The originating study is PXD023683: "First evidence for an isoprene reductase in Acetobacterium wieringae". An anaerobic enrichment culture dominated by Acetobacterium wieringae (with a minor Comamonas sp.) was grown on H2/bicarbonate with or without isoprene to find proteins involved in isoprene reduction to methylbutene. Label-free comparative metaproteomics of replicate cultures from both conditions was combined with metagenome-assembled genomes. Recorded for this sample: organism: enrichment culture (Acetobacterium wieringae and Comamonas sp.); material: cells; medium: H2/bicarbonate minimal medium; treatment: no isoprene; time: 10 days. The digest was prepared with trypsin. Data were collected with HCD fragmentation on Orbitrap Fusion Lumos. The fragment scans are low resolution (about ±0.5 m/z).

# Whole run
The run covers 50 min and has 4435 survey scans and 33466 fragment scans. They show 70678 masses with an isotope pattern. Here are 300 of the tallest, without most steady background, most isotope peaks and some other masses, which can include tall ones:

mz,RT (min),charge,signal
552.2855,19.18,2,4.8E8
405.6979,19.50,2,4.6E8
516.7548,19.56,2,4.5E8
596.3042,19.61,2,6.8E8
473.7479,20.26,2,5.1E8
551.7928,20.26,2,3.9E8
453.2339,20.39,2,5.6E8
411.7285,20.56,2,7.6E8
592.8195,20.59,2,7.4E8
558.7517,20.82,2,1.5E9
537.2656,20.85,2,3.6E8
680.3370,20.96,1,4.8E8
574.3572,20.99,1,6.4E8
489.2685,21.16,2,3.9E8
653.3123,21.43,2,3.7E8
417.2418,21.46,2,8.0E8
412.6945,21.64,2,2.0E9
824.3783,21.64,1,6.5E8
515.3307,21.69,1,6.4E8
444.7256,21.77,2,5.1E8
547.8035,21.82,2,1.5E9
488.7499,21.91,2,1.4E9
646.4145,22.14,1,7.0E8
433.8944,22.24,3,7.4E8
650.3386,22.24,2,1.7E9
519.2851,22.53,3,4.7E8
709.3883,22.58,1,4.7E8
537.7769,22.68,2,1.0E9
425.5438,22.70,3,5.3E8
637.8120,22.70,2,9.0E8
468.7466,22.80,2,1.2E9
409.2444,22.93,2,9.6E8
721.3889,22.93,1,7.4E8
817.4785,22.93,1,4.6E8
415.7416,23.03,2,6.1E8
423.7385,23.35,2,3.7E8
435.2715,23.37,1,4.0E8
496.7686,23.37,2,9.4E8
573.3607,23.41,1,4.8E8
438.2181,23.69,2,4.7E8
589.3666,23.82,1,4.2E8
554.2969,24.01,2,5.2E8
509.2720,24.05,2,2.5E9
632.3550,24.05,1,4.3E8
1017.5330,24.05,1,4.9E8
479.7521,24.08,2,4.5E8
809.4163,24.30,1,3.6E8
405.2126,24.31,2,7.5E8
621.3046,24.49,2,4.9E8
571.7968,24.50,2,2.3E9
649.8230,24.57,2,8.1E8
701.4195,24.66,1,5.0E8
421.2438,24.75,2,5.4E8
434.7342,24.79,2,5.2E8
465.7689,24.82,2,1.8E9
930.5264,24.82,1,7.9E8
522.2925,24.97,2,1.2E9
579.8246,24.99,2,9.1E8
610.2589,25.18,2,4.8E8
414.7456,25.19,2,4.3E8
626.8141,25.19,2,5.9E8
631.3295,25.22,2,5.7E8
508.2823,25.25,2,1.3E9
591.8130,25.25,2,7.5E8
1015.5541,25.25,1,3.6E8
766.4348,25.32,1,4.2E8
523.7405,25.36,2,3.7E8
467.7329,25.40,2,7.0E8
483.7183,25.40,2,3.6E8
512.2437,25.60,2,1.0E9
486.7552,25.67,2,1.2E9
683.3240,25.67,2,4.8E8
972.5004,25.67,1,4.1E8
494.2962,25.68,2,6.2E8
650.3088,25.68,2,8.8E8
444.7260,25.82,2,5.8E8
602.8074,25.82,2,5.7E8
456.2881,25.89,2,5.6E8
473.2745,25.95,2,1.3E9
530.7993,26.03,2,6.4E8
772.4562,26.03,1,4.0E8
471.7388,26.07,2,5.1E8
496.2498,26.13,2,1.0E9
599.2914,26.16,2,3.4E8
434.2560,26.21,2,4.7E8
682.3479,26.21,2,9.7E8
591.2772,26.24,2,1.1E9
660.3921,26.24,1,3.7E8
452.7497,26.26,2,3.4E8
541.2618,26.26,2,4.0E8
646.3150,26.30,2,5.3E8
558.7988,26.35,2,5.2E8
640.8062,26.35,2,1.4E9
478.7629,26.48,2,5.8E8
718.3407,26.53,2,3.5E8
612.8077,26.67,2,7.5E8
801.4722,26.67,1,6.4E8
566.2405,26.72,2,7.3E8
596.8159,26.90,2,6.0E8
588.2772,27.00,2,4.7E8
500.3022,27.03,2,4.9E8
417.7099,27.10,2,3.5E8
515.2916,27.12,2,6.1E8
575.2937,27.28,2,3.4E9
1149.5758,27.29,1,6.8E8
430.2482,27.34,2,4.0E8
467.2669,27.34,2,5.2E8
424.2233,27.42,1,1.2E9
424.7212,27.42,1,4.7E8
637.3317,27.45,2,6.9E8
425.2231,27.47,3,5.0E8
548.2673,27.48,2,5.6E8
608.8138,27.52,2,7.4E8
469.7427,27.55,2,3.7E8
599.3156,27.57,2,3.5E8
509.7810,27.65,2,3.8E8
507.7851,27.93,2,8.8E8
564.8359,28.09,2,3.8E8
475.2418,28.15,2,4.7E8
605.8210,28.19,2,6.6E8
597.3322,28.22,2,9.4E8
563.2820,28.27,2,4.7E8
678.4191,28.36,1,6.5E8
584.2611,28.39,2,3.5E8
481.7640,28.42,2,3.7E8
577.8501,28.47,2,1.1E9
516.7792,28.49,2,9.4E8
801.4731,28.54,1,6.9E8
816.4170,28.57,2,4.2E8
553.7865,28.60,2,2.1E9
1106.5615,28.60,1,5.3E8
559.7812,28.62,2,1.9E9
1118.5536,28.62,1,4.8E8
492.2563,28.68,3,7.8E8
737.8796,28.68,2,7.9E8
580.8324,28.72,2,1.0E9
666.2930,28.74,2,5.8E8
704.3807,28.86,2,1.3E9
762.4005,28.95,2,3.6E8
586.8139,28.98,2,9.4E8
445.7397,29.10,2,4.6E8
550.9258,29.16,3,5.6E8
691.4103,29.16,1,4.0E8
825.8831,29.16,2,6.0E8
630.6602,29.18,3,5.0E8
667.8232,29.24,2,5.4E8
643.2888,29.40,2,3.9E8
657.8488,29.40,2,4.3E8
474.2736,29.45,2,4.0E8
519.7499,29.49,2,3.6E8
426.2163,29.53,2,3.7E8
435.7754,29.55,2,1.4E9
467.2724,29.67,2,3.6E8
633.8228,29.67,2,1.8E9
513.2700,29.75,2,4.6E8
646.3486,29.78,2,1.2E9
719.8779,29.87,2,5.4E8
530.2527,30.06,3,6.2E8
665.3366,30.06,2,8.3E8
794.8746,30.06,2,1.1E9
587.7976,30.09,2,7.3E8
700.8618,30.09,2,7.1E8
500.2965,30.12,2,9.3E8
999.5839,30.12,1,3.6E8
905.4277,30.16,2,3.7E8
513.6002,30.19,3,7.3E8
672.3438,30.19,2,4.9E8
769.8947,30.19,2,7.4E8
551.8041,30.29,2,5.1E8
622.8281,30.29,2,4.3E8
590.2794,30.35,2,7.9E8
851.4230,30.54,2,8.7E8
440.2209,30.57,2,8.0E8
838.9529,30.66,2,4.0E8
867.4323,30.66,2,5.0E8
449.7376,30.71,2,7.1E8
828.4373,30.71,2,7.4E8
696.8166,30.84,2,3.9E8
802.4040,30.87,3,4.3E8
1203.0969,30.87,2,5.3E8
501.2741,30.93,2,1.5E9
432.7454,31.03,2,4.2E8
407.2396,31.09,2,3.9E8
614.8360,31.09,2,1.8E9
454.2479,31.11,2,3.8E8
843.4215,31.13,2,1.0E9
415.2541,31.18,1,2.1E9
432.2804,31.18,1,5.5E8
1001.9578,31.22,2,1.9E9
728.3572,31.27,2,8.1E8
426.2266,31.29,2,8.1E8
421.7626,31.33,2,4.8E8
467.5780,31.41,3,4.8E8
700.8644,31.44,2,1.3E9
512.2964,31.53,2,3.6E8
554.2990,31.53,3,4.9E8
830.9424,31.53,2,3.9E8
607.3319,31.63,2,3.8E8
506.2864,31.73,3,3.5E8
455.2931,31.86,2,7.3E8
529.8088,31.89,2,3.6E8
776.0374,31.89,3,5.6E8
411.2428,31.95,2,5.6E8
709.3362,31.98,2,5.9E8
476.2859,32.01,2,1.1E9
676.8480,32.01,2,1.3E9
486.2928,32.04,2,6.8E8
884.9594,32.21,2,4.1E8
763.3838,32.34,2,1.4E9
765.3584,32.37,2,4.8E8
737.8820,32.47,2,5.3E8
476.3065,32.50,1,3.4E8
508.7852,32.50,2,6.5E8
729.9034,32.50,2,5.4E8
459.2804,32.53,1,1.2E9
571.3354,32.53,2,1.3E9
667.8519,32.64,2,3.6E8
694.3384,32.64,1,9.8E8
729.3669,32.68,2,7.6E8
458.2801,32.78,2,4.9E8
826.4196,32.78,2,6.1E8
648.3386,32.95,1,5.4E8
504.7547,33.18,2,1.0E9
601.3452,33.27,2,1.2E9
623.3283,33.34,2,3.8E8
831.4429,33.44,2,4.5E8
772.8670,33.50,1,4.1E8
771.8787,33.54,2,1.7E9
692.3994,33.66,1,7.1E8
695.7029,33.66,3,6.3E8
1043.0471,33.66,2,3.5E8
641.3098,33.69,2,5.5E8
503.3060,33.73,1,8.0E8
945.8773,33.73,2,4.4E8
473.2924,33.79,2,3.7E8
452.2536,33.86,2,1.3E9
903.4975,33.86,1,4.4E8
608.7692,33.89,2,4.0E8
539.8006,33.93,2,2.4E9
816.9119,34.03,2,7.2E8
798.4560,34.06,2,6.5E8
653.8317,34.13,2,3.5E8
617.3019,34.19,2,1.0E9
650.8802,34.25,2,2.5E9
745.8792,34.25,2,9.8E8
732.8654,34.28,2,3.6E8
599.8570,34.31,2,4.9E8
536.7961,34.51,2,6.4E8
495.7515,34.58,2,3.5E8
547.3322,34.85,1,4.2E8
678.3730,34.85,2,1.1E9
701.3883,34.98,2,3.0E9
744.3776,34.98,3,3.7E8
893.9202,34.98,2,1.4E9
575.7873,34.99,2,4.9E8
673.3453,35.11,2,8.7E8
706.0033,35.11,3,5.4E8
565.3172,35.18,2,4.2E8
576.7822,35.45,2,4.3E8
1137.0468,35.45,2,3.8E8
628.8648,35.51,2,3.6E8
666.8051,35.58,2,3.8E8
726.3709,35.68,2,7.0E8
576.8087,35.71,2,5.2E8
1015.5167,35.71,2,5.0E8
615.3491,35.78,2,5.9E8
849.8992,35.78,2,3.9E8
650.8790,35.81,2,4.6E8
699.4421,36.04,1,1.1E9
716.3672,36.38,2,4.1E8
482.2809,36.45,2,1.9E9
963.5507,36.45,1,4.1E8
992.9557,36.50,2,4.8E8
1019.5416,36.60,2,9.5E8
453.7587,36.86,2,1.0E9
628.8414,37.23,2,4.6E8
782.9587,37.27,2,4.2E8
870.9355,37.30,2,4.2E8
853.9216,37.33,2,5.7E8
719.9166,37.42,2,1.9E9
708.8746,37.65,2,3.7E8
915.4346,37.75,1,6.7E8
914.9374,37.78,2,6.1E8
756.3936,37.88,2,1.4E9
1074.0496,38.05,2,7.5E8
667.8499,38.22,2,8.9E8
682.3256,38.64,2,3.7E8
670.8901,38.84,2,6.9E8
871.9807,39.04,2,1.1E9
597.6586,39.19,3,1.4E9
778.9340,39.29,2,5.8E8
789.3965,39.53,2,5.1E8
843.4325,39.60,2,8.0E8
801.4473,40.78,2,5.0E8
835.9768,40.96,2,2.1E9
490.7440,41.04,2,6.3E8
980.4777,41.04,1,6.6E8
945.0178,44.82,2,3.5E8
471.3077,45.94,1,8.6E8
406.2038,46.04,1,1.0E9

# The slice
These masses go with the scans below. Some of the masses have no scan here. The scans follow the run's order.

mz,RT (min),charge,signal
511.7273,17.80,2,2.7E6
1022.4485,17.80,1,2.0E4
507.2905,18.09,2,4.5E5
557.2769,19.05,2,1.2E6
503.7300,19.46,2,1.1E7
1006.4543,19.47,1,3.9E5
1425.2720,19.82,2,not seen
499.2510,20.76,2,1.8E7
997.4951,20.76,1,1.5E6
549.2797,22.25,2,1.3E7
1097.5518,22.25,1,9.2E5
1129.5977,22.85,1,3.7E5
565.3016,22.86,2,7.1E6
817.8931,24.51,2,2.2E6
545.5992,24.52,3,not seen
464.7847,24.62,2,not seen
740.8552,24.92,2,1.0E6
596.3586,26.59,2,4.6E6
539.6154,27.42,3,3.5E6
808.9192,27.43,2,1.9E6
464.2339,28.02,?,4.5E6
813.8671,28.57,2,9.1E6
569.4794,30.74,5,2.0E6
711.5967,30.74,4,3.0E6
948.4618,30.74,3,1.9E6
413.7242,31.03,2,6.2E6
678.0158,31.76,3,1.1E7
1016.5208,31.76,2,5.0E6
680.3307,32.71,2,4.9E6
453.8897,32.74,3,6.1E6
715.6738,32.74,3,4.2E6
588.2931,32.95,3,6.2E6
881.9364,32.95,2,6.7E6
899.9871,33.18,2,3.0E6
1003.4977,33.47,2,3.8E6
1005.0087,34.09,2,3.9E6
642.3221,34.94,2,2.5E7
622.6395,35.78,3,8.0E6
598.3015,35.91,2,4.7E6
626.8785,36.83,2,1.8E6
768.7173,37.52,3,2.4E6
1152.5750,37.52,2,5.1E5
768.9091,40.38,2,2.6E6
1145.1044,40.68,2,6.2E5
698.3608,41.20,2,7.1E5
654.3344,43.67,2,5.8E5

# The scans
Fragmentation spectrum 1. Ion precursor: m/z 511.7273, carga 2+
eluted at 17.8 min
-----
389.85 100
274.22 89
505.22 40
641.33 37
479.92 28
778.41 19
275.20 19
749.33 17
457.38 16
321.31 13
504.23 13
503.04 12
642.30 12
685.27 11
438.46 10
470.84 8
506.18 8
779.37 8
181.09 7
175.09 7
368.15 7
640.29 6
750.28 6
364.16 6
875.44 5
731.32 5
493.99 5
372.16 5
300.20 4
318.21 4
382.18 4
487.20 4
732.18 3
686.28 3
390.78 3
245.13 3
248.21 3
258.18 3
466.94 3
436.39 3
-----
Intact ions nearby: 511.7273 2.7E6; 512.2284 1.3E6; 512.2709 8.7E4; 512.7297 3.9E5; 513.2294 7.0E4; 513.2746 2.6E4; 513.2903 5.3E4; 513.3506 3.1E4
Peptide candidates: {"M(ox)PHHDDVR": 0.99}
Ion assignments:
* 175.09 = y(1)
* 245.13 = b(2)
* 274.22 = y(2)
* 321.31 = y(5)^2
* 364.16 = b(3)-18
* 372.16 = y(3)-17
* 382.18 = b(3)
* 389.85 = y(6)^2
* 438.46 = y(7)^2
* 487.20 = y(4)-17
* 503.04 = p-18^2
* 504.23 = y(4)
* 641.33 = y(5)
* 642.30 = y(5) iso1
* 731.32 = b(6)-18
* 749.33 = b(6)
* 750.28 = b(6) iso1
* 778.41 = y(6)
* 779.37 = y(6) iso1
* 875.44 = y(7)

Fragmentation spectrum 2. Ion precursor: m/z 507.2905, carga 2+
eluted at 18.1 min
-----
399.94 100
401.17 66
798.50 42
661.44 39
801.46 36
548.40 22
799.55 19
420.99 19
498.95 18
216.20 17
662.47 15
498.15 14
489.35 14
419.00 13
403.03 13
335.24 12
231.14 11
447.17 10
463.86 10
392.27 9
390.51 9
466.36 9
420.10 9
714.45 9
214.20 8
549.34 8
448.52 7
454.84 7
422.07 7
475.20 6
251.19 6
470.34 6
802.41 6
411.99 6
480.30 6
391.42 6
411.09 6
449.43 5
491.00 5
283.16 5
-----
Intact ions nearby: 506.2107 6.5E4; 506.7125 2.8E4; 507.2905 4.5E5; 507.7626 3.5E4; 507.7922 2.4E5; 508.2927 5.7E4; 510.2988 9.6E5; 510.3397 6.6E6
Peptide candidates: {"SKHLTTQAK": 0.99}
Ion assignments:
* 216.20 = b(2)
* 335.24 = b(3)-18
* 399.94 = y(7)^2
* 447.17 = y(4)
* 454.84 = y(8)-18^2
* 463.86 = y(8)^2
* 466.36 = b(4)
* 498.15 = p-18^2
* 548.40 = y(5)
* 661.44 = y(6)
* 662.47 = y(6) iso1
* 798.50 = y(7)
* 799.55 = y(7) iso1

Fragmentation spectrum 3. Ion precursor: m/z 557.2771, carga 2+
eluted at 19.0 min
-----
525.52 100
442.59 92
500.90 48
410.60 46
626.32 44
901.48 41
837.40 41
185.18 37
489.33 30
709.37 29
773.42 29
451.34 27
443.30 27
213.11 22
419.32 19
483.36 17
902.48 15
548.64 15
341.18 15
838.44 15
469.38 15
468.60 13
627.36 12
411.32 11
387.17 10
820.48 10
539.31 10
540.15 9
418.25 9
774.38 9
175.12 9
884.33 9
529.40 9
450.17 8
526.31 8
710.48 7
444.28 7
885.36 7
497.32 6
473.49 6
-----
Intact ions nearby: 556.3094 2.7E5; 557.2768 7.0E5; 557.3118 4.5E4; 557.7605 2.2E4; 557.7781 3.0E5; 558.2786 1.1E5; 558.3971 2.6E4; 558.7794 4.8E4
Peptide candidates: {"IVQM(ox)HANER": 0.99}
Ion assignments:
* 175.12 = y(1)
* 185.18 = a(2)
* 213.11 = b(2)
* 341.18 = b(3)
* 387.17 = y(6)^2
* 418.25 = y(3)
* 451.34 = y(7)^2
* 489.33 = y(4)
* 500.90 = y(8)^2
* 548.64 = p-18^2
* 626.32 = y(5)
* 627.36 = y(5) iso1
* 773.42 = y(6)
* 774.38 = y(6) iso1
* 901.48 = y(7)
* 902.48 = y(7) iso1

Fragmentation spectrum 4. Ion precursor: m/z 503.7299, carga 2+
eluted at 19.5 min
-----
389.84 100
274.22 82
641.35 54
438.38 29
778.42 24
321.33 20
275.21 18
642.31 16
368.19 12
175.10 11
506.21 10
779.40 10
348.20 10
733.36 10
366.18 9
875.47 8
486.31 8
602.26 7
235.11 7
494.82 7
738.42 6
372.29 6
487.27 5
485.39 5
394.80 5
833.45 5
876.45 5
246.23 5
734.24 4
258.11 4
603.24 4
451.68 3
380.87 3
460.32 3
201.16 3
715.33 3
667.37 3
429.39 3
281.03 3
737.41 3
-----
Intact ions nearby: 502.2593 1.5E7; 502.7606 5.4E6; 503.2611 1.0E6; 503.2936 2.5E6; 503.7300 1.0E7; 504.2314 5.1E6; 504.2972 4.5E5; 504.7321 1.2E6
Relative to scan 1, the neutral mass is about 15.99 Da lighter. Shared peaks include that scan's y(1), y(2), y(5), y(5)^2, y(6), y(6)^2, y(7) and y(7)^2. Moved by the same mass: scan 1's b(3) to 366.18, b(6) to 733.36.
Peptide candidates: {"MPHHDDVR": 0.98}
Ion assignments:
* 175.10 = y(1)
* 201.16 = a(2)
* 274.22 = y(2)
* 321.33 = y(5)^2
* 348.20 = b(3)-18
* 366.18 = b(3)
* 372.29 = y(3)-17
* 389.84 = y(6)^2
* 438.38 = y(7)^2
* 485.39 = b(4)-18
* 486.31 = y(4)-18
* 494.82 = p-18^2
* 641.35 = y(5)
* 642.31 = y(5) iso1
* 715.33 = b(6)-18
* 733.36 = b(6)
* 734.24 = b(6) iso1
* 778.42 = y(6)
* 779.40 = y(6) iso1
* 875.47 = y(7)
* 876.45 = y(7) iso1

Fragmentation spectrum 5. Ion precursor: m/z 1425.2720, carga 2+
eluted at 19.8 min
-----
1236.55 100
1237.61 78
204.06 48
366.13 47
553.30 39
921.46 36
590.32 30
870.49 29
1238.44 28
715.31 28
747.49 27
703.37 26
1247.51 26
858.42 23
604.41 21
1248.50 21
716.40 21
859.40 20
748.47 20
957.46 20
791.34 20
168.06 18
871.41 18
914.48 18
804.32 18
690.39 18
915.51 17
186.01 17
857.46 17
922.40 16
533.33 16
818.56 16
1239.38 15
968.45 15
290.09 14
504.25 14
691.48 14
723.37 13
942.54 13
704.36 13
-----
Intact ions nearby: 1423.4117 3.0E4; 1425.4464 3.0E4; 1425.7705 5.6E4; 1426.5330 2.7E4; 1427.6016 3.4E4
Peptide candidates: no peptide assigned

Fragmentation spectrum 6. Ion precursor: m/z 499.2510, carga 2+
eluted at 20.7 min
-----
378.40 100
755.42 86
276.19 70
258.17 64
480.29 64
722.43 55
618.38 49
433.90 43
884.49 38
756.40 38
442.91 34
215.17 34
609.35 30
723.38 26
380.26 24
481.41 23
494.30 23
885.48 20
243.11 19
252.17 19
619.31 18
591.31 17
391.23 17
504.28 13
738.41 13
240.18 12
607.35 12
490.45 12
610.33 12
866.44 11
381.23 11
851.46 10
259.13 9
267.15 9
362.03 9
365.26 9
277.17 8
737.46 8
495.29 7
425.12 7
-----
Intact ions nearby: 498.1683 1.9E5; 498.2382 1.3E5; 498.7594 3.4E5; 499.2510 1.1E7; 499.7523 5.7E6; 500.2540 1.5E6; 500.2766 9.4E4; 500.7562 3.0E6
Peptide candidates: {"IEHNIDEK": 0.99}
Ion assignments:
* 215.17 = a(2)
* 243.11 = b(2)
* 258.17 = y(2)-18
* 276.19 = y(2)
* 378.40 = y(6)^2
* 380.26 = b(3)
* 391.23 = y(3)
* 442.91 = y(7)^2
* 490.45 = p-18^2
* 494.30 = b(4)
* 495.29 = b(4) iso1
* 504.28 = y(4)
* 607.35 = b(5)
* 618.38 = y(5)
* 619.31 = y(5) iso1
* 722.43 = b(6)
* 723.38 = b(6) iso1
* 738.41 = y(6)-17
* 755.42 = y(6)
* 756.40 = y(6) iso1
* 851.46 = b(7)
* 866.44 = y(7)-18
* 884.49 = y(7)
* 885.48 = y(7) iso1

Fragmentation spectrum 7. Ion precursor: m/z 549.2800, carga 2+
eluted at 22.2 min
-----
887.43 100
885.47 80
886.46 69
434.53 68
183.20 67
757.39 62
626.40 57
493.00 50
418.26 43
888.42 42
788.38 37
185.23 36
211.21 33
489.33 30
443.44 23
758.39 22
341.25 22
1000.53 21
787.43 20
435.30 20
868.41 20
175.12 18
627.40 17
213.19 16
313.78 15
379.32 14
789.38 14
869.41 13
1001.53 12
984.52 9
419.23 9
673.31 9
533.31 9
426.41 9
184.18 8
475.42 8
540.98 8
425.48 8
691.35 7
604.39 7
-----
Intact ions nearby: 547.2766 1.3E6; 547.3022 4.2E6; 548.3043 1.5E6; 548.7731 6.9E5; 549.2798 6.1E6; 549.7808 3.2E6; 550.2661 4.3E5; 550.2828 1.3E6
Against scan 3, this peptide measures about 15.99 Da lighter. Recurring here: that scan's b(2), b(3), y(1), y(3), y(4) and y(5). Shifted by that mass, divided by the ion's charge: that scan's y(6) to 757.39, y(6)^2 to 379.32, y(7) to 885.47, y(7)^2 to 443.44, y(8)^2 to 493.00.
Peptide candidates: {"IVQMHANER": 0.99}
Ion assignments:
* 175.12 = y(1)
* 185.23 = a(2)
* 213.19 = b(2)
* 313.78 = y(5)^2
* 341.25 = b(3)
* 379.32 = y(6)^2
* 418.26 = y(3)
* 419.23 = y(3) iso1
* 443.44 = y(7)^2
* 489.33 = y(4)
* 493.00 = y(8)^2
* 626.40 = y(5)
* 627.40 = y(5) iso1
* 757.39 = y(6)
* 758.39 = y(6) iso1
* 868.41 = y(7)-17
* 869.41 = y(7)-17 iso1
* 885.47 = y(7)
* 984.52 = y(8)

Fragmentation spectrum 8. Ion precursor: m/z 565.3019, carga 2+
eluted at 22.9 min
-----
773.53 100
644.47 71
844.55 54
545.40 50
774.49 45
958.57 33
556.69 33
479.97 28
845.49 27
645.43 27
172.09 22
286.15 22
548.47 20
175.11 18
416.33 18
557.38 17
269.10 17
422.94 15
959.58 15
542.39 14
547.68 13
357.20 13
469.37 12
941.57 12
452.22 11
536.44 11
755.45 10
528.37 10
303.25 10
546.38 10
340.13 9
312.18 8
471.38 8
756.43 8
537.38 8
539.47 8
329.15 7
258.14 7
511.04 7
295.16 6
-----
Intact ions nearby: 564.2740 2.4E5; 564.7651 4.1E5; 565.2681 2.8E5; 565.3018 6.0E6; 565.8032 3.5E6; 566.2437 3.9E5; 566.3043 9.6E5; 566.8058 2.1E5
Peptide candidates: {"GNNAEVEIKR": 0.99}
Ion assignments:
* 172.09 = b(2)
* 175.11 = y(1)
* 258.14 = a(3)
* 269.10 = b(3)-17
* 286.15 = b(3)
* 303.25 = y(2)
* 329.15 = a(4)
* 340.13 = b(4)-17
* 357.20 = b(4)
* 416.33 = y(3)
* 422.94 = y(7)^2
* 479.97 = y(8)^2
* 528.37 = y(4)-17
* 545.40 = y(4)
* 546.38 = y(4) iso1
* 556.69 = p-18^2
* 644.47 = y(5)
* 645.43 = y(5) iso1
* 755.45 = y(6)-18
* 773.53 = y(6)
* 774.49 = y(6) iso1
* 844.55 = y(7)
* 845.49 = y(7) iso1
* 941.57 = y(8)-17
* 958.57 = y(8)
* 959.58 = y(8) iso1

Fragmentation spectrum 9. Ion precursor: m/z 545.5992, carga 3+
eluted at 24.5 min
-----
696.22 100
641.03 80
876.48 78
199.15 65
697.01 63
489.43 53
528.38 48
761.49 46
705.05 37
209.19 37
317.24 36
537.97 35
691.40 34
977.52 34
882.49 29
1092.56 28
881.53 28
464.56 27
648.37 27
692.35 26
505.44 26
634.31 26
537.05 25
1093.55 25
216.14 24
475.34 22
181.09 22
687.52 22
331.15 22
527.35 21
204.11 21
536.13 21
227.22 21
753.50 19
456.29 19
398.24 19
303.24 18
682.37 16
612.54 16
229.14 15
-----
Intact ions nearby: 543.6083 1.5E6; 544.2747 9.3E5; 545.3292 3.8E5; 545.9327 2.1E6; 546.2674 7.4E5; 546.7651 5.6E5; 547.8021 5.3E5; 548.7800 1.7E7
Peptide candidates: {"ILQGMN(deam)GTQSEGDRK": 0.95}
Ion assignments:
* 199.15 = a(2)
* 209.19 = b(2)-18
* 227.22 = b(2)
* 303.24 = y(2)
* 475.34 = y(4)
* 489.43 = y(9)^2
* 612.54 = y(11)^2
* 641.03 = y(12)^2
* 691.40 = y(6)
* 705.05 = y(13)^2
* 761.49 = y(14)^2
* 977.52 = y(9)
* 1092.56 = y(10)
* 1093.55 = y(10) iso1

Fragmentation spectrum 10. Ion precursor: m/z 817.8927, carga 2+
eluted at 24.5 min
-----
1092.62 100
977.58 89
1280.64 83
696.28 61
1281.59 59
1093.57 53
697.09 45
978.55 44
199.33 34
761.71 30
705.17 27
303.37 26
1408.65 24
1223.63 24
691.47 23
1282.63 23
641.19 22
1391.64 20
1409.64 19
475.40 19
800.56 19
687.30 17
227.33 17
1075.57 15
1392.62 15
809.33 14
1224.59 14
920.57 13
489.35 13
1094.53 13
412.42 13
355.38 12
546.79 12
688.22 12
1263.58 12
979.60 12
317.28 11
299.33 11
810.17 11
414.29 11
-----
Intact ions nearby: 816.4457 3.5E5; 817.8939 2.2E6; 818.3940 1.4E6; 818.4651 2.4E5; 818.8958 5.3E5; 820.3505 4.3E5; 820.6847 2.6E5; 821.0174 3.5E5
The same neutral mass as scan 9, at another charge and at about the same time. Shared peaks include scan 9's y(4), y(6), y(9), y(9)^2, y(10), y(12)^2, y(13)^2 and y(14)^2.
Peptide candidates: {"ILQGMN(deam)GTQSEGDRK": 0.98}
Ion assignments:
* 199.33 = a(2)
* 227.33 = b(2)
* 303.37 = y(2)
* 355.38 = b(3)
* 412.42 = b(4)
* 475.40 = y(4)
* 489.35 = y(9)^2
* 546.79 = y(10)^2
* 641.19 = y(12)^2
* 691.47 = y(6)
* 705.17 = y(13)^2
* 761.71 = y(14)^2
* 809.33 = p-18^2
* 920.57 = y(8)
* 977.58 = y(9)
* 978.55 = y(9) iso1
* 1075.57 = y(10)-17
* 1092.62 = y(10)
* 1093.57 = y(10) iso1
* 1223.63 = y(11)
* 1224.59 = y(11) iso1
* 1263.58 = y(12)-17
* 1280.64 = y(12)
* 1281.59 = y(12) iso1
* 1391.64 = y(13)-17
* 1392.62 = y(13)-17 iso1
* 1408.65 = y(13)
* 1409.64 = y(13) iso1

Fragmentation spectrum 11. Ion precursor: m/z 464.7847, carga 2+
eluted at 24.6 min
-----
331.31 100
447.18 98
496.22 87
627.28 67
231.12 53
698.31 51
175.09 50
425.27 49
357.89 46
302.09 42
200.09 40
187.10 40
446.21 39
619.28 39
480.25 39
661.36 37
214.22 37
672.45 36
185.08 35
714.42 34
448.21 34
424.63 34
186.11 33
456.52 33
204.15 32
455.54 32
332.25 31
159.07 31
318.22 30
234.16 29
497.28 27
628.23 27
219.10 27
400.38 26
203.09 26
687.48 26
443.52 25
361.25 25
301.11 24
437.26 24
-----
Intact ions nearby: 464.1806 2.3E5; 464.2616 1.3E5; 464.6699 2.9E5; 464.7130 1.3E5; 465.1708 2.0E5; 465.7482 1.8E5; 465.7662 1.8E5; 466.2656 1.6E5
Peptide candidates: unknown

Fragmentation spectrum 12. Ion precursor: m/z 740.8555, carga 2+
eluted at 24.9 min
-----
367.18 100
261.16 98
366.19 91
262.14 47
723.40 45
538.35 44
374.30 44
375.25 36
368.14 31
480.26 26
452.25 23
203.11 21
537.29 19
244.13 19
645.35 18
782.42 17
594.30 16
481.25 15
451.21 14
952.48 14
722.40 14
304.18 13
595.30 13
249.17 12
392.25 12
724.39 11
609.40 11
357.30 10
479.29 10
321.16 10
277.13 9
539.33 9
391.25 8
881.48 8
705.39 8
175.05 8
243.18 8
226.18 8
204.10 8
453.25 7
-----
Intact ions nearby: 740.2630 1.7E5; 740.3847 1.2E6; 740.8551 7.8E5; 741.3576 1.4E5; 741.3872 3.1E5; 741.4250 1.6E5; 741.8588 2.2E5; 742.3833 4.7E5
Peptide candidates: {"LGDSGVAVHPEDER": 0.85}
Ion assignments:
* 175.05 = y(1)
* 304.18 = y(2)
* 645.35 = y(5)
* 782.42 = y(6)
* 881.48 = y(7)
* 952.48 = y(8)

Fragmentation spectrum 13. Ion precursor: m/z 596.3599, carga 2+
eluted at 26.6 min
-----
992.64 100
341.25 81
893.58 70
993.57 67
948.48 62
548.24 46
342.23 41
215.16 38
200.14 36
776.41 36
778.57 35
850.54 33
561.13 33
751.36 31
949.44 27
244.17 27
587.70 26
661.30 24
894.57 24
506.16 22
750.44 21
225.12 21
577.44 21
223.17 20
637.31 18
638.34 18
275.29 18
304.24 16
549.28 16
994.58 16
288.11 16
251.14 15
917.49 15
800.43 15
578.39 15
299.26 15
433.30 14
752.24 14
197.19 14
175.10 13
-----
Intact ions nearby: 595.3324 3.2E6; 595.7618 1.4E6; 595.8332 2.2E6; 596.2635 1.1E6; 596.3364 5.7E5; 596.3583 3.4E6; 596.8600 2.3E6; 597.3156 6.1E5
Peptide candidates: {"AKVDYNLLKK": 0.99}
Ion assignments:
* 200.14 = b(2)
* 275.29 = y(2)
* 299.26 = b(3)
* 561.13 = y(9)^2
* 577.44 = b(5)
* 587.70 = p-18^2
* 778.57 = y(6)
* 893.58 = y(7)
* 894.57 = y(7) iso1
* 917.49 = b(8)
* 992.64 = y(8)
* 993.57 = y(8) iso1

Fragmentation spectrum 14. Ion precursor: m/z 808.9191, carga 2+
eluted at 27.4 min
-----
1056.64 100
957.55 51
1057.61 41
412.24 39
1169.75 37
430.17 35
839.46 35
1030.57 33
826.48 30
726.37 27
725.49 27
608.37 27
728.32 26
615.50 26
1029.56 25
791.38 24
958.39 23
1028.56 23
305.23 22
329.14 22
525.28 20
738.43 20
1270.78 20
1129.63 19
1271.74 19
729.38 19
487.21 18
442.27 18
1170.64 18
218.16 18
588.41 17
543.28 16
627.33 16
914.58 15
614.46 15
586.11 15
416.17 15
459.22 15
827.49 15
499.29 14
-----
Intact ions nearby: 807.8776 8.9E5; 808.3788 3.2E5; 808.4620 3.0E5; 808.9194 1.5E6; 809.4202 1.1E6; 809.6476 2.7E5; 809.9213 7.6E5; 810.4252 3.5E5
Peptide candidates: {"TGSTTIVMTHEQIAK": 0.99}
Ion assignments:
* 218.16 = a(3) or y(2)
* 329.14 = b(4)-18
* 430.17 = b(5)-18
* 442.27 = y(4)-17
* 459.22 = y(4)
* 543.28 = b(6)-18
* 588.41 = y(5)
* 725.49 = y(6)
* 791.38 = b(8)
* 826.48 = y(7)
* 827.49 = y(7) iso1
* 957.55 = y(8)
* 958.39 = y(8) iso1
* 1029.56 = b(10)
* 1056.64 = y(9)
* 1057.61 = y(9) iso1
* 1169.75 = y(10)
* 1170.64 = y(10) iso1
* 1270.78 = y(11)
* 1271.74 = y(11) iso1

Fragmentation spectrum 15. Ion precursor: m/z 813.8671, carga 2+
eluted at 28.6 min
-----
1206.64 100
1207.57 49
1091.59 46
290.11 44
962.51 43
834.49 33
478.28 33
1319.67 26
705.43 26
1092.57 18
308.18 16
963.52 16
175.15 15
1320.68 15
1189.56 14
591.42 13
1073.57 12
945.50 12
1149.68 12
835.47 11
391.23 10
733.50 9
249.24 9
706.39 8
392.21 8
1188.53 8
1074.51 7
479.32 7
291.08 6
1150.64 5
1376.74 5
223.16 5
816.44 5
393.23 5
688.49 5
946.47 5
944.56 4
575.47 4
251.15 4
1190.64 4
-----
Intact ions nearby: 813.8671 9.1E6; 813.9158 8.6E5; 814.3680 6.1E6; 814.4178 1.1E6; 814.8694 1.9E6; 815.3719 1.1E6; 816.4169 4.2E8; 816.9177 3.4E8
Peptide candidates: {"GSYLDEQENLSTDR": 0.99}
Ion assignments:
* 175.15 = y(1)
* 290.11 = y(2)
* 308.18 = b(3)
* 391.23 = y(3)
* 478.28 = y(4)
* 479.32 = y(4) iso1
* 591.42 = y(5)
* 688.49 = y(6)-17
* 705.43 = y(6)
* 706.39 = y(6) iso1
* 816.44 = y(7)-18
* 834.49 = y(7)
* 835.47 = y(7) iso1
* 944.56 = y(8)-18
* 945.50 = y(8)-17
* 946.47 = y(8)-17 iso1
* 962.51 = y(8)
* 963.52 = y(8) iso1
* 1073.57 = y(9)-18
* 1091.59 = y(9)
* 1092.57 = y(9) iso1
* 1149.68 = b(10)
* 1150.64 = b(10) iso1
* 1188.53 = y(10)-18
* 1189.56 = y(10)-17
* 1190.64 = y(10)-17 iso1
* 1206.64 = y(10)
* 1207.57 = y(10) iso1
* 1319.67 = y(11)
* 1320.68 = y(11) iso1

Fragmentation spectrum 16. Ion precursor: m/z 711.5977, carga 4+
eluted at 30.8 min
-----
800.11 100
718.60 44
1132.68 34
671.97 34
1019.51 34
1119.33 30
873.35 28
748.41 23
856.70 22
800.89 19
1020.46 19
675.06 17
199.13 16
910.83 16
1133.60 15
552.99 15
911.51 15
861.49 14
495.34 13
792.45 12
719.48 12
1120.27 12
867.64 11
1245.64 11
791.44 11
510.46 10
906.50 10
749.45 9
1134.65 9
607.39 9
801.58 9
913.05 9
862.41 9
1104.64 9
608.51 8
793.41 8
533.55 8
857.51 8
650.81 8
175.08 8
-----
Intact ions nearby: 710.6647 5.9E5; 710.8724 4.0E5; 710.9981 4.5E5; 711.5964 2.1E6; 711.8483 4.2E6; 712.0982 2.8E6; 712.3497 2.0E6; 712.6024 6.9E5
Peptide candidates: {"LLNEHPEADLIYSDEDKLSEDNKR": 0.99}
Ion assignments:
* 175.08 = y(1)
* 199.13 = a(2)
* 495.34 = y(8)^2
* 510.46 = b(9)^2
* 552.99 = y(9)^2
* 607.39 = b(5)
* 675.06 = y(11)^2
* 718.60 = y(12)^2
* 748.41 = y(6)
* 749.45 = y(6) iso1
* 792.45 = y(20)^3
* 800.11 = y(13)^2
* 856.70 = y(14)^2
* 861.49 = y(7)
* 862.41 = y(7) iso1
* 873.35 = y(22)^3
* 910.83 = y(23)^3
* 913.05 = y(15)^2
* 1019.51 = b(9)
* 1020.46 = b(9) iso1
* 1104.64 = y(9)
* 1119.33 = y(19)^2
* 1132.68 = b(10)
* 1133.60 = b(10) iso1
* 1245.64 = b(11)

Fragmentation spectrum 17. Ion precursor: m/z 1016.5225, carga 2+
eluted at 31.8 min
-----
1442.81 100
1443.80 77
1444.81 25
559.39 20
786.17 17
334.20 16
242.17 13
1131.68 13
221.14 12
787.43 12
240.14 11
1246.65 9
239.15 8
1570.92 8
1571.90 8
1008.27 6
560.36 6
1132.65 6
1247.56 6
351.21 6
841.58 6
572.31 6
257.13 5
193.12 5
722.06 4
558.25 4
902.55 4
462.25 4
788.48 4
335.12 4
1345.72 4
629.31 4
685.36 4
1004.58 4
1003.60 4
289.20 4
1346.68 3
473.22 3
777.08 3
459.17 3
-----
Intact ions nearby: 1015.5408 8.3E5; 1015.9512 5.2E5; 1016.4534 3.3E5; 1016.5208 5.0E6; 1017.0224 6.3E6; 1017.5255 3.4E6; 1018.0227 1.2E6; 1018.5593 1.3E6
Peptide candidates: {"GYLQKPVDQTDLDAAIER": 0.99}
Ion assignments:
* 193.12 = a(2)
* 221.14 = b(2)
* 334.20 = b(3)
* 462.25 = b(4)
* 559.39 = y(5)
* 560.36 = y(5) iso1
* 572.31 = b(5)-18
* 722.06 = y(13)^2
* 777.08 = y(14)-18^2
* 786.17 = y(14)^2
* 787.43 = y(7)
* 788.48 = y(7) iso1
* 902.55 = y(8)
* 1003.60 = y(9)
* 1131.68 = y(10)
* 1132.65 = y(10) iso1
* 1246.65 = y(11)
* 1247.56 = y(11) iso1
* 1345.72 = y(12)
* 1346.68 = y(12) iso1
* 1442.81 = y(13)
* 1443.80 = y(13) iso1
* 1570.92 = y(14)
* 1571.90 = y(14) iso1

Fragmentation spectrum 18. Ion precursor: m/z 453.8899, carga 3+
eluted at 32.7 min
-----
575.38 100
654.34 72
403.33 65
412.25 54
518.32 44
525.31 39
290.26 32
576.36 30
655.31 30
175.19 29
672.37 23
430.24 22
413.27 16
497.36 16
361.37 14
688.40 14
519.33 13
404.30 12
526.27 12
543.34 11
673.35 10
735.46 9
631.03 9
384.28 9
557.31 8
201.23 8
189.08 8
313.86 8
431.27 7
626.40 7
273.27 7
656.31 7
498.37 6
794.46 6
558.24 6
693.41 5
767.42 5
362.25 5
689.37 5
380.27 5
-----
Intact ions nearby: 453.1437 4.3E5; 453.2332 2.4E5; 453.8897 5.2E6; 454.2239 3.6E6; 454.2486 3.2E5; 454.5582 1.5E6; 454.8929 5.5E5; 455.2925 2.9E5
Peptide candidates: {"EYHIELGDLDR": 0.99}
Ion assignments:
* 175.19 = y(1)
* 273.27 = y(2)-17
* 290.26 = y(2)
* 384.28 = b(6)-18^2
* 403.33 = y(3)
* 404.30 = y(3) iso1
* 412.25 = b(3)-18
* 413.27 = b(3)-18 iso1
* 430.24 = b(3)
* 431.27 = b(3) iso1
* 518.32 = y(4)
* 519.33 = y(4) iso1
* 525.31 = b(4)-18 or y(9)-18^2
* 543.34 = b(4)
* 557.31 = y(5)-18
* 575.38 = y(5)
* 576.36 = y(5) iso1
* 654.34 = b(5)-18
* 655.31 = b(5)-18 iso1
* 672.37 = b(5)
* 673.35 = b(5) iso1
* 688.40 = y(6)
* 689.37 = y(6) iso1
* 767.42 = b(6)-18

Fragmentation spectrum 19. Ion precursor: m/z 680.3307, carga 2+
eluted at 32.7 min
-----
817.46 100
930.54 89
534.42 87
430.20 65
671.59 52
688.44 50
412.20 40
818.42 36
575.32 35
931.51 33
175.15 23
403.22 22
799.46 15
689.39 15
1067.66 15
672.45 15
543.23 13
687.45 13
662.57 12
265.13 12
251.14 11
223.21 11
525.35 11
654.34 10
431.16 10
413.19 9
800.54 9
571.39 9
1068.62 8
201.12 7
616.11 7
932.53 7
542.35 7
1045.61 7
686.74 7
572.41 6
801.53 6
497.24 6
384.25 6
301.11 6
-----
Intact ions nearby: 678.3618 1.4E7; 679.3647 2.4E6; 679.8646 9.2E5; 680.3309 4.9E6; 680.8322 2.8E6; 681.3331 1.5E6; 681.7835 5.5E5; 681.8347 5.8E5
Same neutral mass as scan 18, at another charge and at about the same time. Recurring here: that scan's b(3), b(4), y(1), y(3), y(5) and y(6).
Peptide candidates: {"EYHIELGDLDR": 0.99}
Ion assignments:
* 175.15 = y(1)
* 265.13 = a(2)
* 384.25 = b(6)-18^2
* 403.22 = y(3)
* 412.20 = b(3)-18
* 413.19 = b(3)-18 iso1
* 430.20 = b(3)
* 431.16 = b(3) iso1
* 525.35 = b(4)-18 or y(9)-18^2
* 534.42 = y(9)^2
* 543.23 = b(4)
* 575.32 = y(5)
* 616.11 = y(10)^2
* 654.34 = b(5)-18
* 671.59 = p-18^2
* 688.44 = y(6)
* 689.39 = y(6) iso1
* 799.46 = y(7)-18
* 800.54 = y(7)-18 iso1
* 817.46 = y(7)
* 818.42 = y(7) iso1
* 930.54 = y(8)
* 931.51 = y(8) iso1
* 1067.66 = y(9)
* 1068.62 = y(9) iso1

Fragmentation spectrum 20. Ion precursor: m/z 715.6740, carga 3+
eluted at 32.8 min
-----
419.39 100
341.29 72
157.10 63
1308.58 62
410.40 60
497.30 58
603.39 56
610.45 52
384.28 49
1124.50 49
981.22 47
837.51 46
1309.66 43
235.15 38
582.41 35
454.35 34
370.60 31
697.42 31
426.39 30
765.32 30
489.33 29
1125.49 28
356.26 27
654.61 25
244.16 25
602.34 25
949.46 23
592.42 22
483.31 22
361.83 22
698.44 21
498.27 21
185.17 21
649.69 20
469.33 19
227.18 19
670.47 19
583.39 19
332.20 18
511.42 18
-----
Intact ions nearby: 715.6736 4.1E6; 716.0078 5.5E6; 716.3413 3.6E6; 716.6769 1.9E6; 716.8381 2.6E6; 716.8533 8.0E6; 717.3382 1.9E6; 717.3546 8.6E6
Peptide candidates: {"AIFDDSHYLMDPHTAVANK": 0.90}
Ion assignments:
* 157.10 = a(2)
* 185.17 = b(2)
* 244.16 = y(2)-17
* 332.20 = y(3) or b(3)
* 361.83 = y(10)^3 or y(7)-18^2
* 419.39 = y(8)^2
* 454.35 = y(12)^3
* 603.39 = y(6)
* 654.61 = y(17)^3 or b(11)^2
* 837.51 = y(8)
* 949.46 = b(8)
* 981.22 = y(17)^2
* 1308.58 = b(11)
* 1309.66 = b(11) iso1

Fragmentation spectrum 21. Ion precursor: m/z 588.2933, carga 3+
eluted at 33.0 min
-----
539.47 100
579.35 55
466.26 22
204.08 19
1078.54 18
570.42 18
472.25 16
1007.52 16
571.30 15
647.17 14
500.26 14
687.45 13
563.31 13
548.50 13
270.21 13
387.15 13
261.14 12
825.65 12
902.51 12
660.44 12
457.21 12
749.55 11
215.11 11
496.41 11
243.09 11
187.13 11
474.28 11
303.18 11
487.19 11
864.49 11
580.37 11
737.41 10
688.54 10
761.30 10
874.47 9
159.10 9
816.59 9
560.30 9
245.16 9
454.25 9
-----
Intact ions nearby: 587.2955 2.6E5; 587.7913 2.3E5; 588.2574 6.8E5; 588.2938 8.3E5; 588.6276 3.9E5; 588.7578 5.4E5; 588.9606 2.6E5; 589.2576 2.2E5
Peptide candidates: {"IEVEHELFEYNVNK": 0.99}
Ion assignments:
* 215.11 = a(2)
* 243.09 = b(2)
* 261.14 = y(2)
* 457.21 = y(7)^2 or y(4)-17
* 474.28 = y(4)
* 647.17 = y(10)^2
* 737.41 = b(6)
* 761.30 = y(12)^2
* 825.65 = y(13)^2

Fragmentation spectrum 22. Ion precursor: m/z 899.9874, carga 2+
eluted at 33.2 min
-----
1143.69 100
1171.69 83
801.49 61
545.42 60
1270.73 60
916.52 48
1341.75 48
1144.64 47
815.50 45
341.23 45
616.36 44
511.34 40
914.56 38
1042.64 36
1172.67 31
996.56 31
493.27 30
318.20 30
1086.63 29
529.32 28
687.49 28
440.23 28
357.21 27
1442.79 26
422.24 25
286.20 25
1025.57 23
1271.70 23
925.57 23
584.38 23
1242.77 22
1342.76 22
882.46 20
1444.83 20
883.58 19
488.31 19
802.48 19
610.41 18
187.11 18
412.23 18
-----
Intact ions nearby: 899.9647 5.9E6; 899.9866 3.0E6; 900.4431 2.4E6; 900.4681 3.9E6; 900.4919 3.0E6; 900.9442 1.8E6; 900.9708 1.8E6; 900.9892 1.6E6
Peptide candidates: {"LLQDSVGGITPNTLNTR": 0.90}
Ion assignments:
* 529.32 = a(5)
* 815.50 = y(7)
* 916.52 = y(8)
* 1086.63 = y(10)
* 1143.69 = y(11)
* 1144.64 = y(11) iso1
* 1242.77 = y(12)
* 1444.83 = y(14)

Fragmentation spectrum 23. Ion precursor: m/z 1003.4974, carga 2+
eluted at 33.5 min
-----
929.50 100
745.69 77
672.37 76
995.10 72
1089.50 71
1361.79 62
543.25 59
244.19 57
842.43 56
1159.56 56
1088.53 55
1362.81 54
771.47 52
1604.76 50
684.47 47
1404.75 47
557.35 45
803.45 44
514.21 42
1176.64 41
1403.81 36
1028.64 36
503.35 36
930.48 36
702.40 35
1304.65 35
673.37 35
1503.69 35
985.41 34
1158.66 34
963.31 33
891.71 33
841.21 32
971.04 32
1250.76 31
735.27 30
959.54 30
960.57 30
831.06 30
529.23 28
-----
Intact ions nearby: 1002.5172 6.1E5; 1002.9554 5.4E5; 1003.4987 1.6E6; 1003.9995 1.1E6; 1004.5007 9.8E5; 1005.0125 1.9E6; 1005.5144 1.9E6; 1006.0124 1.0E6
Peptide candidates: {"SSLNDKGEFVSAVGTGYFK": 0.99}
Ion assignments:
* 514.21 = y(4)
* 672.37 = y(6)
* 673.37 = y(6) iso1
* 702.40 = b(7)
* 745.69 = y(14)^2
* 771.47 = y(7)
* 842.43 = y(8)
* 929.50 = y(9)
* 930.48 = y(9) iso1
* 1028.64 = y(10)
* 1304.65 = y(12)
* 1361.79 = y(13)
* 1362.81 = y(13) iso1
* 1604.76 = y(15)

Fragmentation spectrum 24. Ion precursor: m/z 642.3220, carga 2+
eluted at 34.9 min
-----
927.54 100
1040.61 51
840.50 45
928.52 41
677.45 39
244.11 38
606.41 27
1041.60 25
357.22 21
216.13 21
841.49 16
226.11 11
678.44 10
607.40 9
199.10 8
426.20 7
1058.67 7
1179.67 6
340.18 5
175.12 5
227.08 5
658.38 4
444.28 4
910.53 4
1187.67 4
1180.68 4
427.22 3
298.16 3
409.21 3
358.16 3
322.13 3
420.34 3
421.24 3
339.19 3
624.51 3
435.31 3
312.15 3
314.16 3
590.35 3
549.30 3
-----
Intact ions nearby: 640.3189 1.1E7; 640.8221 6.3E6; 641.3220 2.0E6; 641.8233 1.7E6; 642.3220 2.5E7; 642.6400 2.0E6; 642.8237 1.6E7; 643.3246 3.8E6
Peptide candidates: {"NELSYAGNFLR": 0.99}
Ion assignments:
* 175.12 = y(1)
* 216.13 = a(2)
* 226.11 = b(2)-18
* 244.11 = b(2)
* 339.19 = b(3)-18
* 340.18 = b(3)-17
* 357.22 = b(3)
* 358.16 = b(3) iso1
* 426.20 = b(4)-18
* 435.31 = y(3)
* 444.28 = b(4)
* 549.30 = y(4)
* 590.35 = b(5)-17
* 606.41 = y(5)
* 677.45 = y(6)
* 840.50 = y(7)
* 841.49 = y(7) iso1
* 910.53 = y(8)-17
* 927.54 = y(8)
* 928.52 = y(8) iso1
* 1040.61 = y(9)
* 1041.60 = y(9) iso1

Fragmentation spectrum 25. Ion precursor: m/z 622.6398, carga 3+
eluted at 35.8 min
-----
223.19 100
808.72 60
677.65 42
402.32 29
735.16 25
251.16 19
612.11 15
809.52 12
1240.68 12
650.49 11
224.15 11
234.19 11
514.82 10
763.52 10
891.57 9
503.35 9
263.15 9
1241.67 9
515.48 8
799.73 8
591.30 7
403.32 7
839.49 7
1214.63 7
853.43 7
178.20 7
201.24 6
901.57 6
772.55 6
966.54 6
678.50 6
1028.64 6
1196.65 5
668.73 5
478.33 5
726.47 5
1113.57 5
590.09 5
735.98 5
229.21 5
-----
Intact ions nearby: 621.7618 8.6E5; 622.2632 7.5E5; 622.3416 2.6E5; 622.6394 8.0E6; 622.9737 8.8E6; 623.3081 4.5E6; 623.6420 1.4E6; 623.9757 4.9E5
Peptide candidates: {"SYFDLPDHQIFTPASK": 0.99}
Ion assignments:
* 223.19 = a(2)
* 234.19 = y(2)
* 251.16 = b(2)
* 402.32 = y(4)
* 403.32 = y(4) iso1
* 503.35 = y(5)
* 514.82 = y(9)^2
* 612.11 = y(11)-18^2
* 650.49 = y(6)
* 677.65 = y(12)^2
* 735.16 = y(13)^2
* 763.52 = y(7)
* 772.55 = b(13)-18^2
* 808.72 = y(14)^2
* 891.57 = y(8)
* 1028.64 = y(9)
* 1240.68 = y(11)
* 1241.67 = y(11) iso1

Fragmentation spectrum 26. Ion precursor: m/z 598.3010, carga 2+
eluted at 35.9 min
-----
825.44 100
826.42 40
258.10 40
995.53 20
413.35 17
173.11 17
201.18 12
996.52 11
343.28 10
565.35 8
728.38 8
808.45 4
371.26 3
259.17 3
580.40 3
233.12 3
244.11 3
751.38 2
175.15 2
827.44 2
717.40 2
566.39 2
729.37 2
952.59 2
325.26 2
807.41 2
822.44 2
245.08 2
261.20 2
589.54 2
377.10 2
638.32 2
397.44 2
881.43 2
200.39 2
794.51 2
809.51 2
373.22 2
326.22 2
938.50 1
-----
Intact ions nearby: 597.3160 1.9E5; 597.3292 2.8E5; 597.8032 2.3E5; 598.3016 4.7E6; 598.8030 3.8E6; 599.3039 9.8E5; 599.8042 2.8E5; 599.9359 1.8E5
Peptide candidates: {"SLGLPYGMAMR": 0.99}
Ion assignments:
* 173.11 = a(2)
* 175.15 = y(1)
* 201.18 = b(2)
* 258.10 = b(3)
* 343.28 = a(4)
* 371.26 = b(4)
* 413.35 = y(7)^2
* 565.35 = y(5)
* 566.39 = y(5) iso1
* 728.38 = y(6)
* 729.37 = y(6) iso1
* 807.41 = y(7)-18
* 808.45 = y(7)-17
* 809.51 = y(7)-17 iso1
* 825.44 = y(7)
* 826.42 = y(7) iso1
* 995.53 = y(9)
* 996.52 = y(9) iso1

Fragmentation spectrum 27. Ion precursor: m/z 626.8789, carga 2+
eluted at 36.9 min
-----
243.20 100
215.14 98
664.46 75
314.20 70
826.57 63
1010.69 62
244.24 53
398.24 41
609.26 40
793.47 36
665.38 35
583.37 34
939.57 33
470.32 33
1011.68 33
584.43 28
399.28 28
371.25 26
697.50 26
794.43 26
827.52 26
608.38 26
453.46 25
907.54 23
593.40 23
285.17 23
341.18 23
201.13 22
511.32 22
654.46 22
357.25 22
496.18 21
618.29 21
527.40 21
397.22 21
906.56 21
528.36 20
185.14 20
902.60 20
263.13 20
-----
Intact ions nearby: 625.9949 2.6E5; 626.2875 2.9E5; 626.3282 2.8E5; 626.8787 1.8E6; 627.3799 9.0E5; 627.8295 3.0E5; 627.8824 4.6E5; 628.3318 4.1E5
Peptide candidates: {"LEAIEIQVLPK": 0.99}
Ion assignments:
* 215.14 = a(2)
* 243.20 = b(2)
* 244.24 = y(2)
* 314.20 = b(3)
* 357.25 = y(3)
* 470.32 = y(8)^2
* 584.43 = y(5)
* 697.50 = y(6)
* 826.57 = y(7)
* 827.52 = y(7) iso1
* 939.57 = y(8)
* 1010.69 = y(9)
* 1011.68 = y(9) iso1

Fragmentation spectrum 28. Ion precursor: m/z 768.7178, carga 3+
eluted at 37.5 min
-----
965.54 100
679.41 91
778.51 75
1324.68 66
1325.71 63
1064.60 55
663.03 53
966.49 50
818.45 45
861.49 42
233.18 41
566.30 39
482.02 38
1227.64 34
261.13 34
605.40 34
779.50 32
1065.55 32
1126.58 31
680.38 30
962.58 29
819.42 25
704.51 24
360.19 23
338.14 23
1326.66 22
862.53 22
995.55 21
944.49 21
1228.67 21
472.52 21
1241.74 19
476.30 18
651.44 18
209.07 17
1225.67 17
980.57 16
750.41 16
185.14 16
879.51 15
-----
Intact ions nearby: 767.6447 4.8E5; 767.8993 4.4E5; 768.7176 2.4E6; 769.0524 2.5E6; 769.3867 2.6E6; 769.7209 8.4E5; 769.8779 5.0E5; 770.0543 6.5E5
Peptide candidates: {"AHELDLVTTPYVFNVEEAEK": 0.99}
Ion assignments:
* 209.07 = b(2)
* 338.14 = b(3)
* 476.30 = y(4)
* 566.30 = b(5)
* 605.40 = y(5)
* 651.44 = a(6)
* 663.03 = y(11)^2
* 679.41 = b(6)
* 680.38 = b(6) iso1
* 704.51 = y(6)
* 750.41 = a(7)
* 778.51 = b(7)
* 779.50 = b(7) iso1
* 818.45 = y(7)
* 819.42 = y(7) iso1
* 879.51 = b(8)
* 962.58 = b(9)-18
* 965.54 = y(8)
* 966.49 = y(8) iso1
* 980.57 = b(9)
* 1064.60 = y(9)
* 1065.55 = y(9) iso1
* 1227.64 = y(10)
* 1228.67 = y(10) iso1
* 1324.68 = y(11)
* 1325.71 = y(11) iso1

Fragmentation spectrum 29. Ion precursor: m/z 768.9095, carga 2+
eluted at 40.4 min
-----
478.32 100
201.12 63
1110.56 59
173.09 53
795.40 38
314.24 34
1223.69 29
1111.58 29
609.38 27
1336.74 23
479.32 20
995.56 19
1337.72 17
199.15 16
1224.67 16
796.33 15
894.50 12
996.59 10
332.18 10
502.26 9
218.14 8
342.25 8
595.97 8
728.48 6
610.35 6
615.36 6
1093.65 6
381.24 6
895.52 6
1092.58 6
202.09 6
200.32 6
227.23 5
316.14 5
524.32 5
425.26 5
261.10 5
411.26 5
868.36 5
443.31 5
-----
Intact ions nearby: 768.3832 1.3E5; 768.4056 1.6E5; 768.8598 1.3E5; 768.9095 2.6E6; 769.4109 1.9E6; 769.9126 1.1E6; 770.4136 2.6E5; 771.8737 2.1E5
Peptide candidates: {"TVLIDTVWMPYAK": 0.99}
Ion assignments:
* 173.09 = a(2)
* 201.12 = b(2)
* 218.14 = y(2)
* 314.24 = b(3)
* 381.24 = y(3)
* 478.32 = y(4)
* 479.32 = y(4) iso1
* 524.32 = b(5)-18
* 609.38 = y(5)
* 610.35 = y(5) iso1
* 615.36 = a(6)
* 795.40 = y(6)
* 796.33 = y(6) iso1
* 894.50 = y(7)
* 895.52 = y(7) iso1
* 995.56 = y(8)
* 996.59 = y(8) iso1
* 1092.58 = y(9)-18
* 1093.65 = y(9)-17
* 1110.56 = y(9)
* 1111.58 = y(9) iso1
* 1223.69 = y(10)
* 1224.67 = y(10) iso1
* 1336.74 = y(11)
* 1337.72 = y(11) iso1

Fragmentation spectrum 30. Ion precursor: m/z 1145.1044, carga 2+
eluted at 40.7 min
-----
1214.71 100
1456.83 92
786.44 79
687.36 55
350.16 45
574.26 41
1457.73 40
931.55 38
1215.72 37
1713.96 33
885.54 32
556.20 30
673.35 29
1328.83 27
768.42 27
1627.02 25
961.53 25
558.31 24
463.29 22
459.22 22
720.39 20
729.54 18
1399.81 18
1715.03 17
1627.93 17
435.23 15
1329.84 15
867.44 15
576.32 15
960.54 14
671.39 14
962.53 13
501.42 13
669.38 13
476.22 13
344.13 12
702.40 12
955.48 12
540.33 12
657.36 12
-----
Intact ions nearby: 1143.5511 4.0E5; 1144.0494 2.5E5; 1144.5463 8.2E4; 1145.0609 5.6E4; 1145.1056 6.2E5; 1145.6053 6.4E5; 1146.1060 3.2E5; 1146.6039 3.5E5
Peptide candidates: {"AYDILSGIGANPSVSDVEAGLIK": 0.99}
Ion assignments:
* 350.16 = b(3)
* 435.23 = a(4)
* 463.29 = b(4)
* 501.42 = y(5)
* 558.31 = b(5)-18
* 576.32 = b(5)
* 702.40 = b(7)-18
* 720.39 = b(7)
* 729.54 = y(7)
* 931.55 = y(9)
* 961.53 = b(10)
* 962.53 = b(10) iso1
* 1214.71 = y(12)
* 1215.72 = y(12) iso1
* 1328.83 = y(13)
* 1329.84 = y(13) iso1
* 1399.81 = y(14)
* 1456.83 = y(15)
* 1457.73 = y(15) iso1
* 1627.02 = y(17)
* 1627.93 = y(17) iso1
* 1713.96 = y(18)
* 1715.03 = y(18) iso1

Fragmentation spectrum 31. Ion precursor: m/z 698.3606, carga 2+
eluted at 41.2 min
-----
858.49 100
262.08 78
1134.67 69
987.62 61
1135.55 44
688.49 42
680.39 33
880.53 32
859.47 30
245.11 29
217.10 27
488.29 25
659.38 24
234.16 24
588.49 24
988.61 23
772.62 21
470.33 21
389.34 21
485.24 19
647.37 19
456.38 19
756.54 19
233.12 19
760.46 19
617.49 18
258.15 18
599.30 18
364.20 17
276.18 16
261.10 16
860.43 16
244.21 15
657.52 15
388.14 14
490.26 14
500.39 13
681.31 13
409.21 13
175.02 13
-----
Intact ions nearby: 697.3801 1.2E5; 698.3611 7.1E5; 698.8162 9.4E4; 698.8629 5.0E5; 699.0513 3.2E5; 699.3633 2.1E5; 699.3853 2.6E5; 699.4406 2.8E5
Peptide candidates: {"FNFEGLAEVIEK": 0.99}
Ion assignments:
* 234.16 = a(2)
* 244.21 = b(2)-18
* 245.11 = b(2)-17
* 258.15 = y(2)-18
* 262.08 = b(2)
* 276.18 = y(2)
* 389.34 = y(3)
* 409.21 = b(3)
* 470.33 = y(4)-18
* 488.29 = y(4)
* 599.30 = y(5)-18
* 617.49 = y(5)
* 680.39 = a(6)
* 688.49 = y(6)
* 858.49 = y(8)
* 859.47 = y(8) iso1
* 987.62 = y(9)
* 988.61 = y(9) iso1
* 1134.67 = y(10)
* 1135.55 = y(10) iso1

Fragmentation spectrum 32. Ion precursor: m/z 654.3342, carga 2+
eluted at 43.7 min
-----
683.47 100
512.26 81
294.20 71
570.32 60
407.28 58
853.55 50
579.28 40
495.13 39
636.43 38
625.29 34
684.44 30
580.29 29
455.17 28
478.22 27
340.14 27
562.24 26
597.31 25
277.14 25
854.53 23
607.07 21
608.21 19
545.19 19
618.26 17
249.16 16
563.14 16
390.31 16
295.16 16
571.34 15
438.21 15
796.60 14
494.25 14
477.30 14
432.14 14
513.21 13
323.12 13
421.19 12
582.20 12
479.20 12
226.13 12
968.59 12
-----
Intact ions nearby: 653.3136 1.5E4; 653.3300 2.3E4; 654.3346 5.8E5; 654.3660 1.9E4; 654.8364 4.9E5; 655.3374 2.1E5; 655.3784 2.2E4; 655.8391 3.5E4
Peptide candidates: {"(pyro)-QNNDGILYLFK": 0.99}
Ion assignments:
* 226.13 = b(2)
* 277.14 = y(2)-17
* 294.20 = y(2)
* 323.12 = b(3)-17
* 340.14 = b(3)
* 390.31 = y(3)-17
* 407.28 = y(3)
* 438.21 = b(4)-17
* 455.17 = b(4)
* 494.25 = b(5)-18
* 495.13 = b(5)-17
* 512.26 = b(5)
* 513.21 = b(5) iso1
* 570.32 = y(4)
* 571.34 = y(4) iso1
* 597.31 = a(6)
* 625.29 = b(6)
* 683.47 = y(5)
* 684.44 = y(5) iso1
* 796.60 = y(6)
* 853.55 = y(7)
* 854.53 = y(7) iso1
* 968.59 = y(8)

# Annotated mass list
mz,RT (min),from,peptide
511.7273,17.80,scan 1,M(ox)PHHDDVR
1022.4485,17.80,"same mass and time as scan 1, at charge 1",M(ox)PHHDDVR
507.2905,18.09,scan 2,SKHLTTQAK
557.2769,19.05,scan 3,IVQM(ox)HANER
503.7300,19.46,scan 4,MPHHDDVR
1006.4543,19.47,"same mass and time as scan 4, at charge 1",MPHHDDVR
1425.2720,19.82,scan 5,unlabelled
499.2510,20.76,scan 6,IEHNIDEK
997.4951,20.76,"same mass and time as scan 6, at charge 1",IEHNIDEK
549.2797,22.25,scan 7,IVQMHANER
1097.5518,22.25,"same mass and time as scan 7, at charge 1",IVQMHANER
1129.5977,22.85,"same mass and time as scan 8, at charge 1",GNNAEVEIKR
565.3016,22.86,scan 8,GNNAEVEIKR
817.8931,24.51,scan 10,ILQGMN(deam)GTQSEGDRK
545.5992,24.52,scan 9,ILQGMN(deam)GTQSEGDRK
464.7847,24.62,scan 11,unlabelled
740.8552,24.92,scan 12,LGDSGVAVHPEDER
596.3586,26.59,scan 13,AKVDYNLLKK
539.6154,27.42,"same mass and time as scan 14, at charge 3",TGSTTIVMTHEQIAK
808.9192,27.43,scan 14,TGSTTIVMTHEQIAK
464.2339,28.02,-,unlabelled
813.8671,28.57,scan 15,GSYLDEQENLSTDR
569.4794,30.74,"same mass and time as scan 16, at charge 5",LLNEHPEADLIYSDEDKLSEDNKR
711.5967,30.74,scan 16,LLNEHPEADLIYSDEDKLSEDNKR
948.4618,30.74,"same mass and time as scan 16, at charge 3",LLNEHPEADLIYSDEDKLSEDNKR
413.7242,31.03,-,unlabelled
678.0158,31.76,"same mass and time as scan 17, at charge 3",GYLQKPVDQTDLDAAIER
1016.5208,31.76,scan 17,GYLQKPVDQTDLDAAIER
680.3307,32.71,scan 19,EYHIELGDLDR
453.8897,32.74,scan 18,EYHIELGDLDR
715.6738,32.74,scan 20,AIFDDSHYLMDPHTAVANK
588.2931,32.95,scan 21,IEVEHELFEYNVNK
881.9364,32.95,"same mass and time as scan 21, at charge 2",IEVEHELFEYNVNK
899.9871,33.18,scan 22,LLQDSVGGITPNTLNTR
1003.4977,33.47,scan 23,SSLNDKGEFVSAVGTGYFK
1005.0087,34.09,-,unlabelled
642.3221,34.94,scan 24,NELSYAGNFLR
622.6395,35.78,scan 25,SYFDLPDHQIFTPASK
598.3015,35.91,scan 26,SLGLPYGMAMR
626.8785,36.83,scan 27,LEAIEIQVLPK
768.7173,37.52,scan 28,AHELDLVTTPYVFNVEEAEK
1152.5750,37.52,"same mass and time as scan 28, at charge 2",AHELDLVTTPYVFNVEEAEK
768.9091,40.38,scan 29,TVLIDTVWMPYAK
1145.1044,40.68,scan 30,AYDILSGIGANPSVSDVEAGLIK
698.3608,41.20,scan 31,FNFEGLAEVIEK
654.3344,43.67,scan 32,(pyro)-QNNDGILYLFK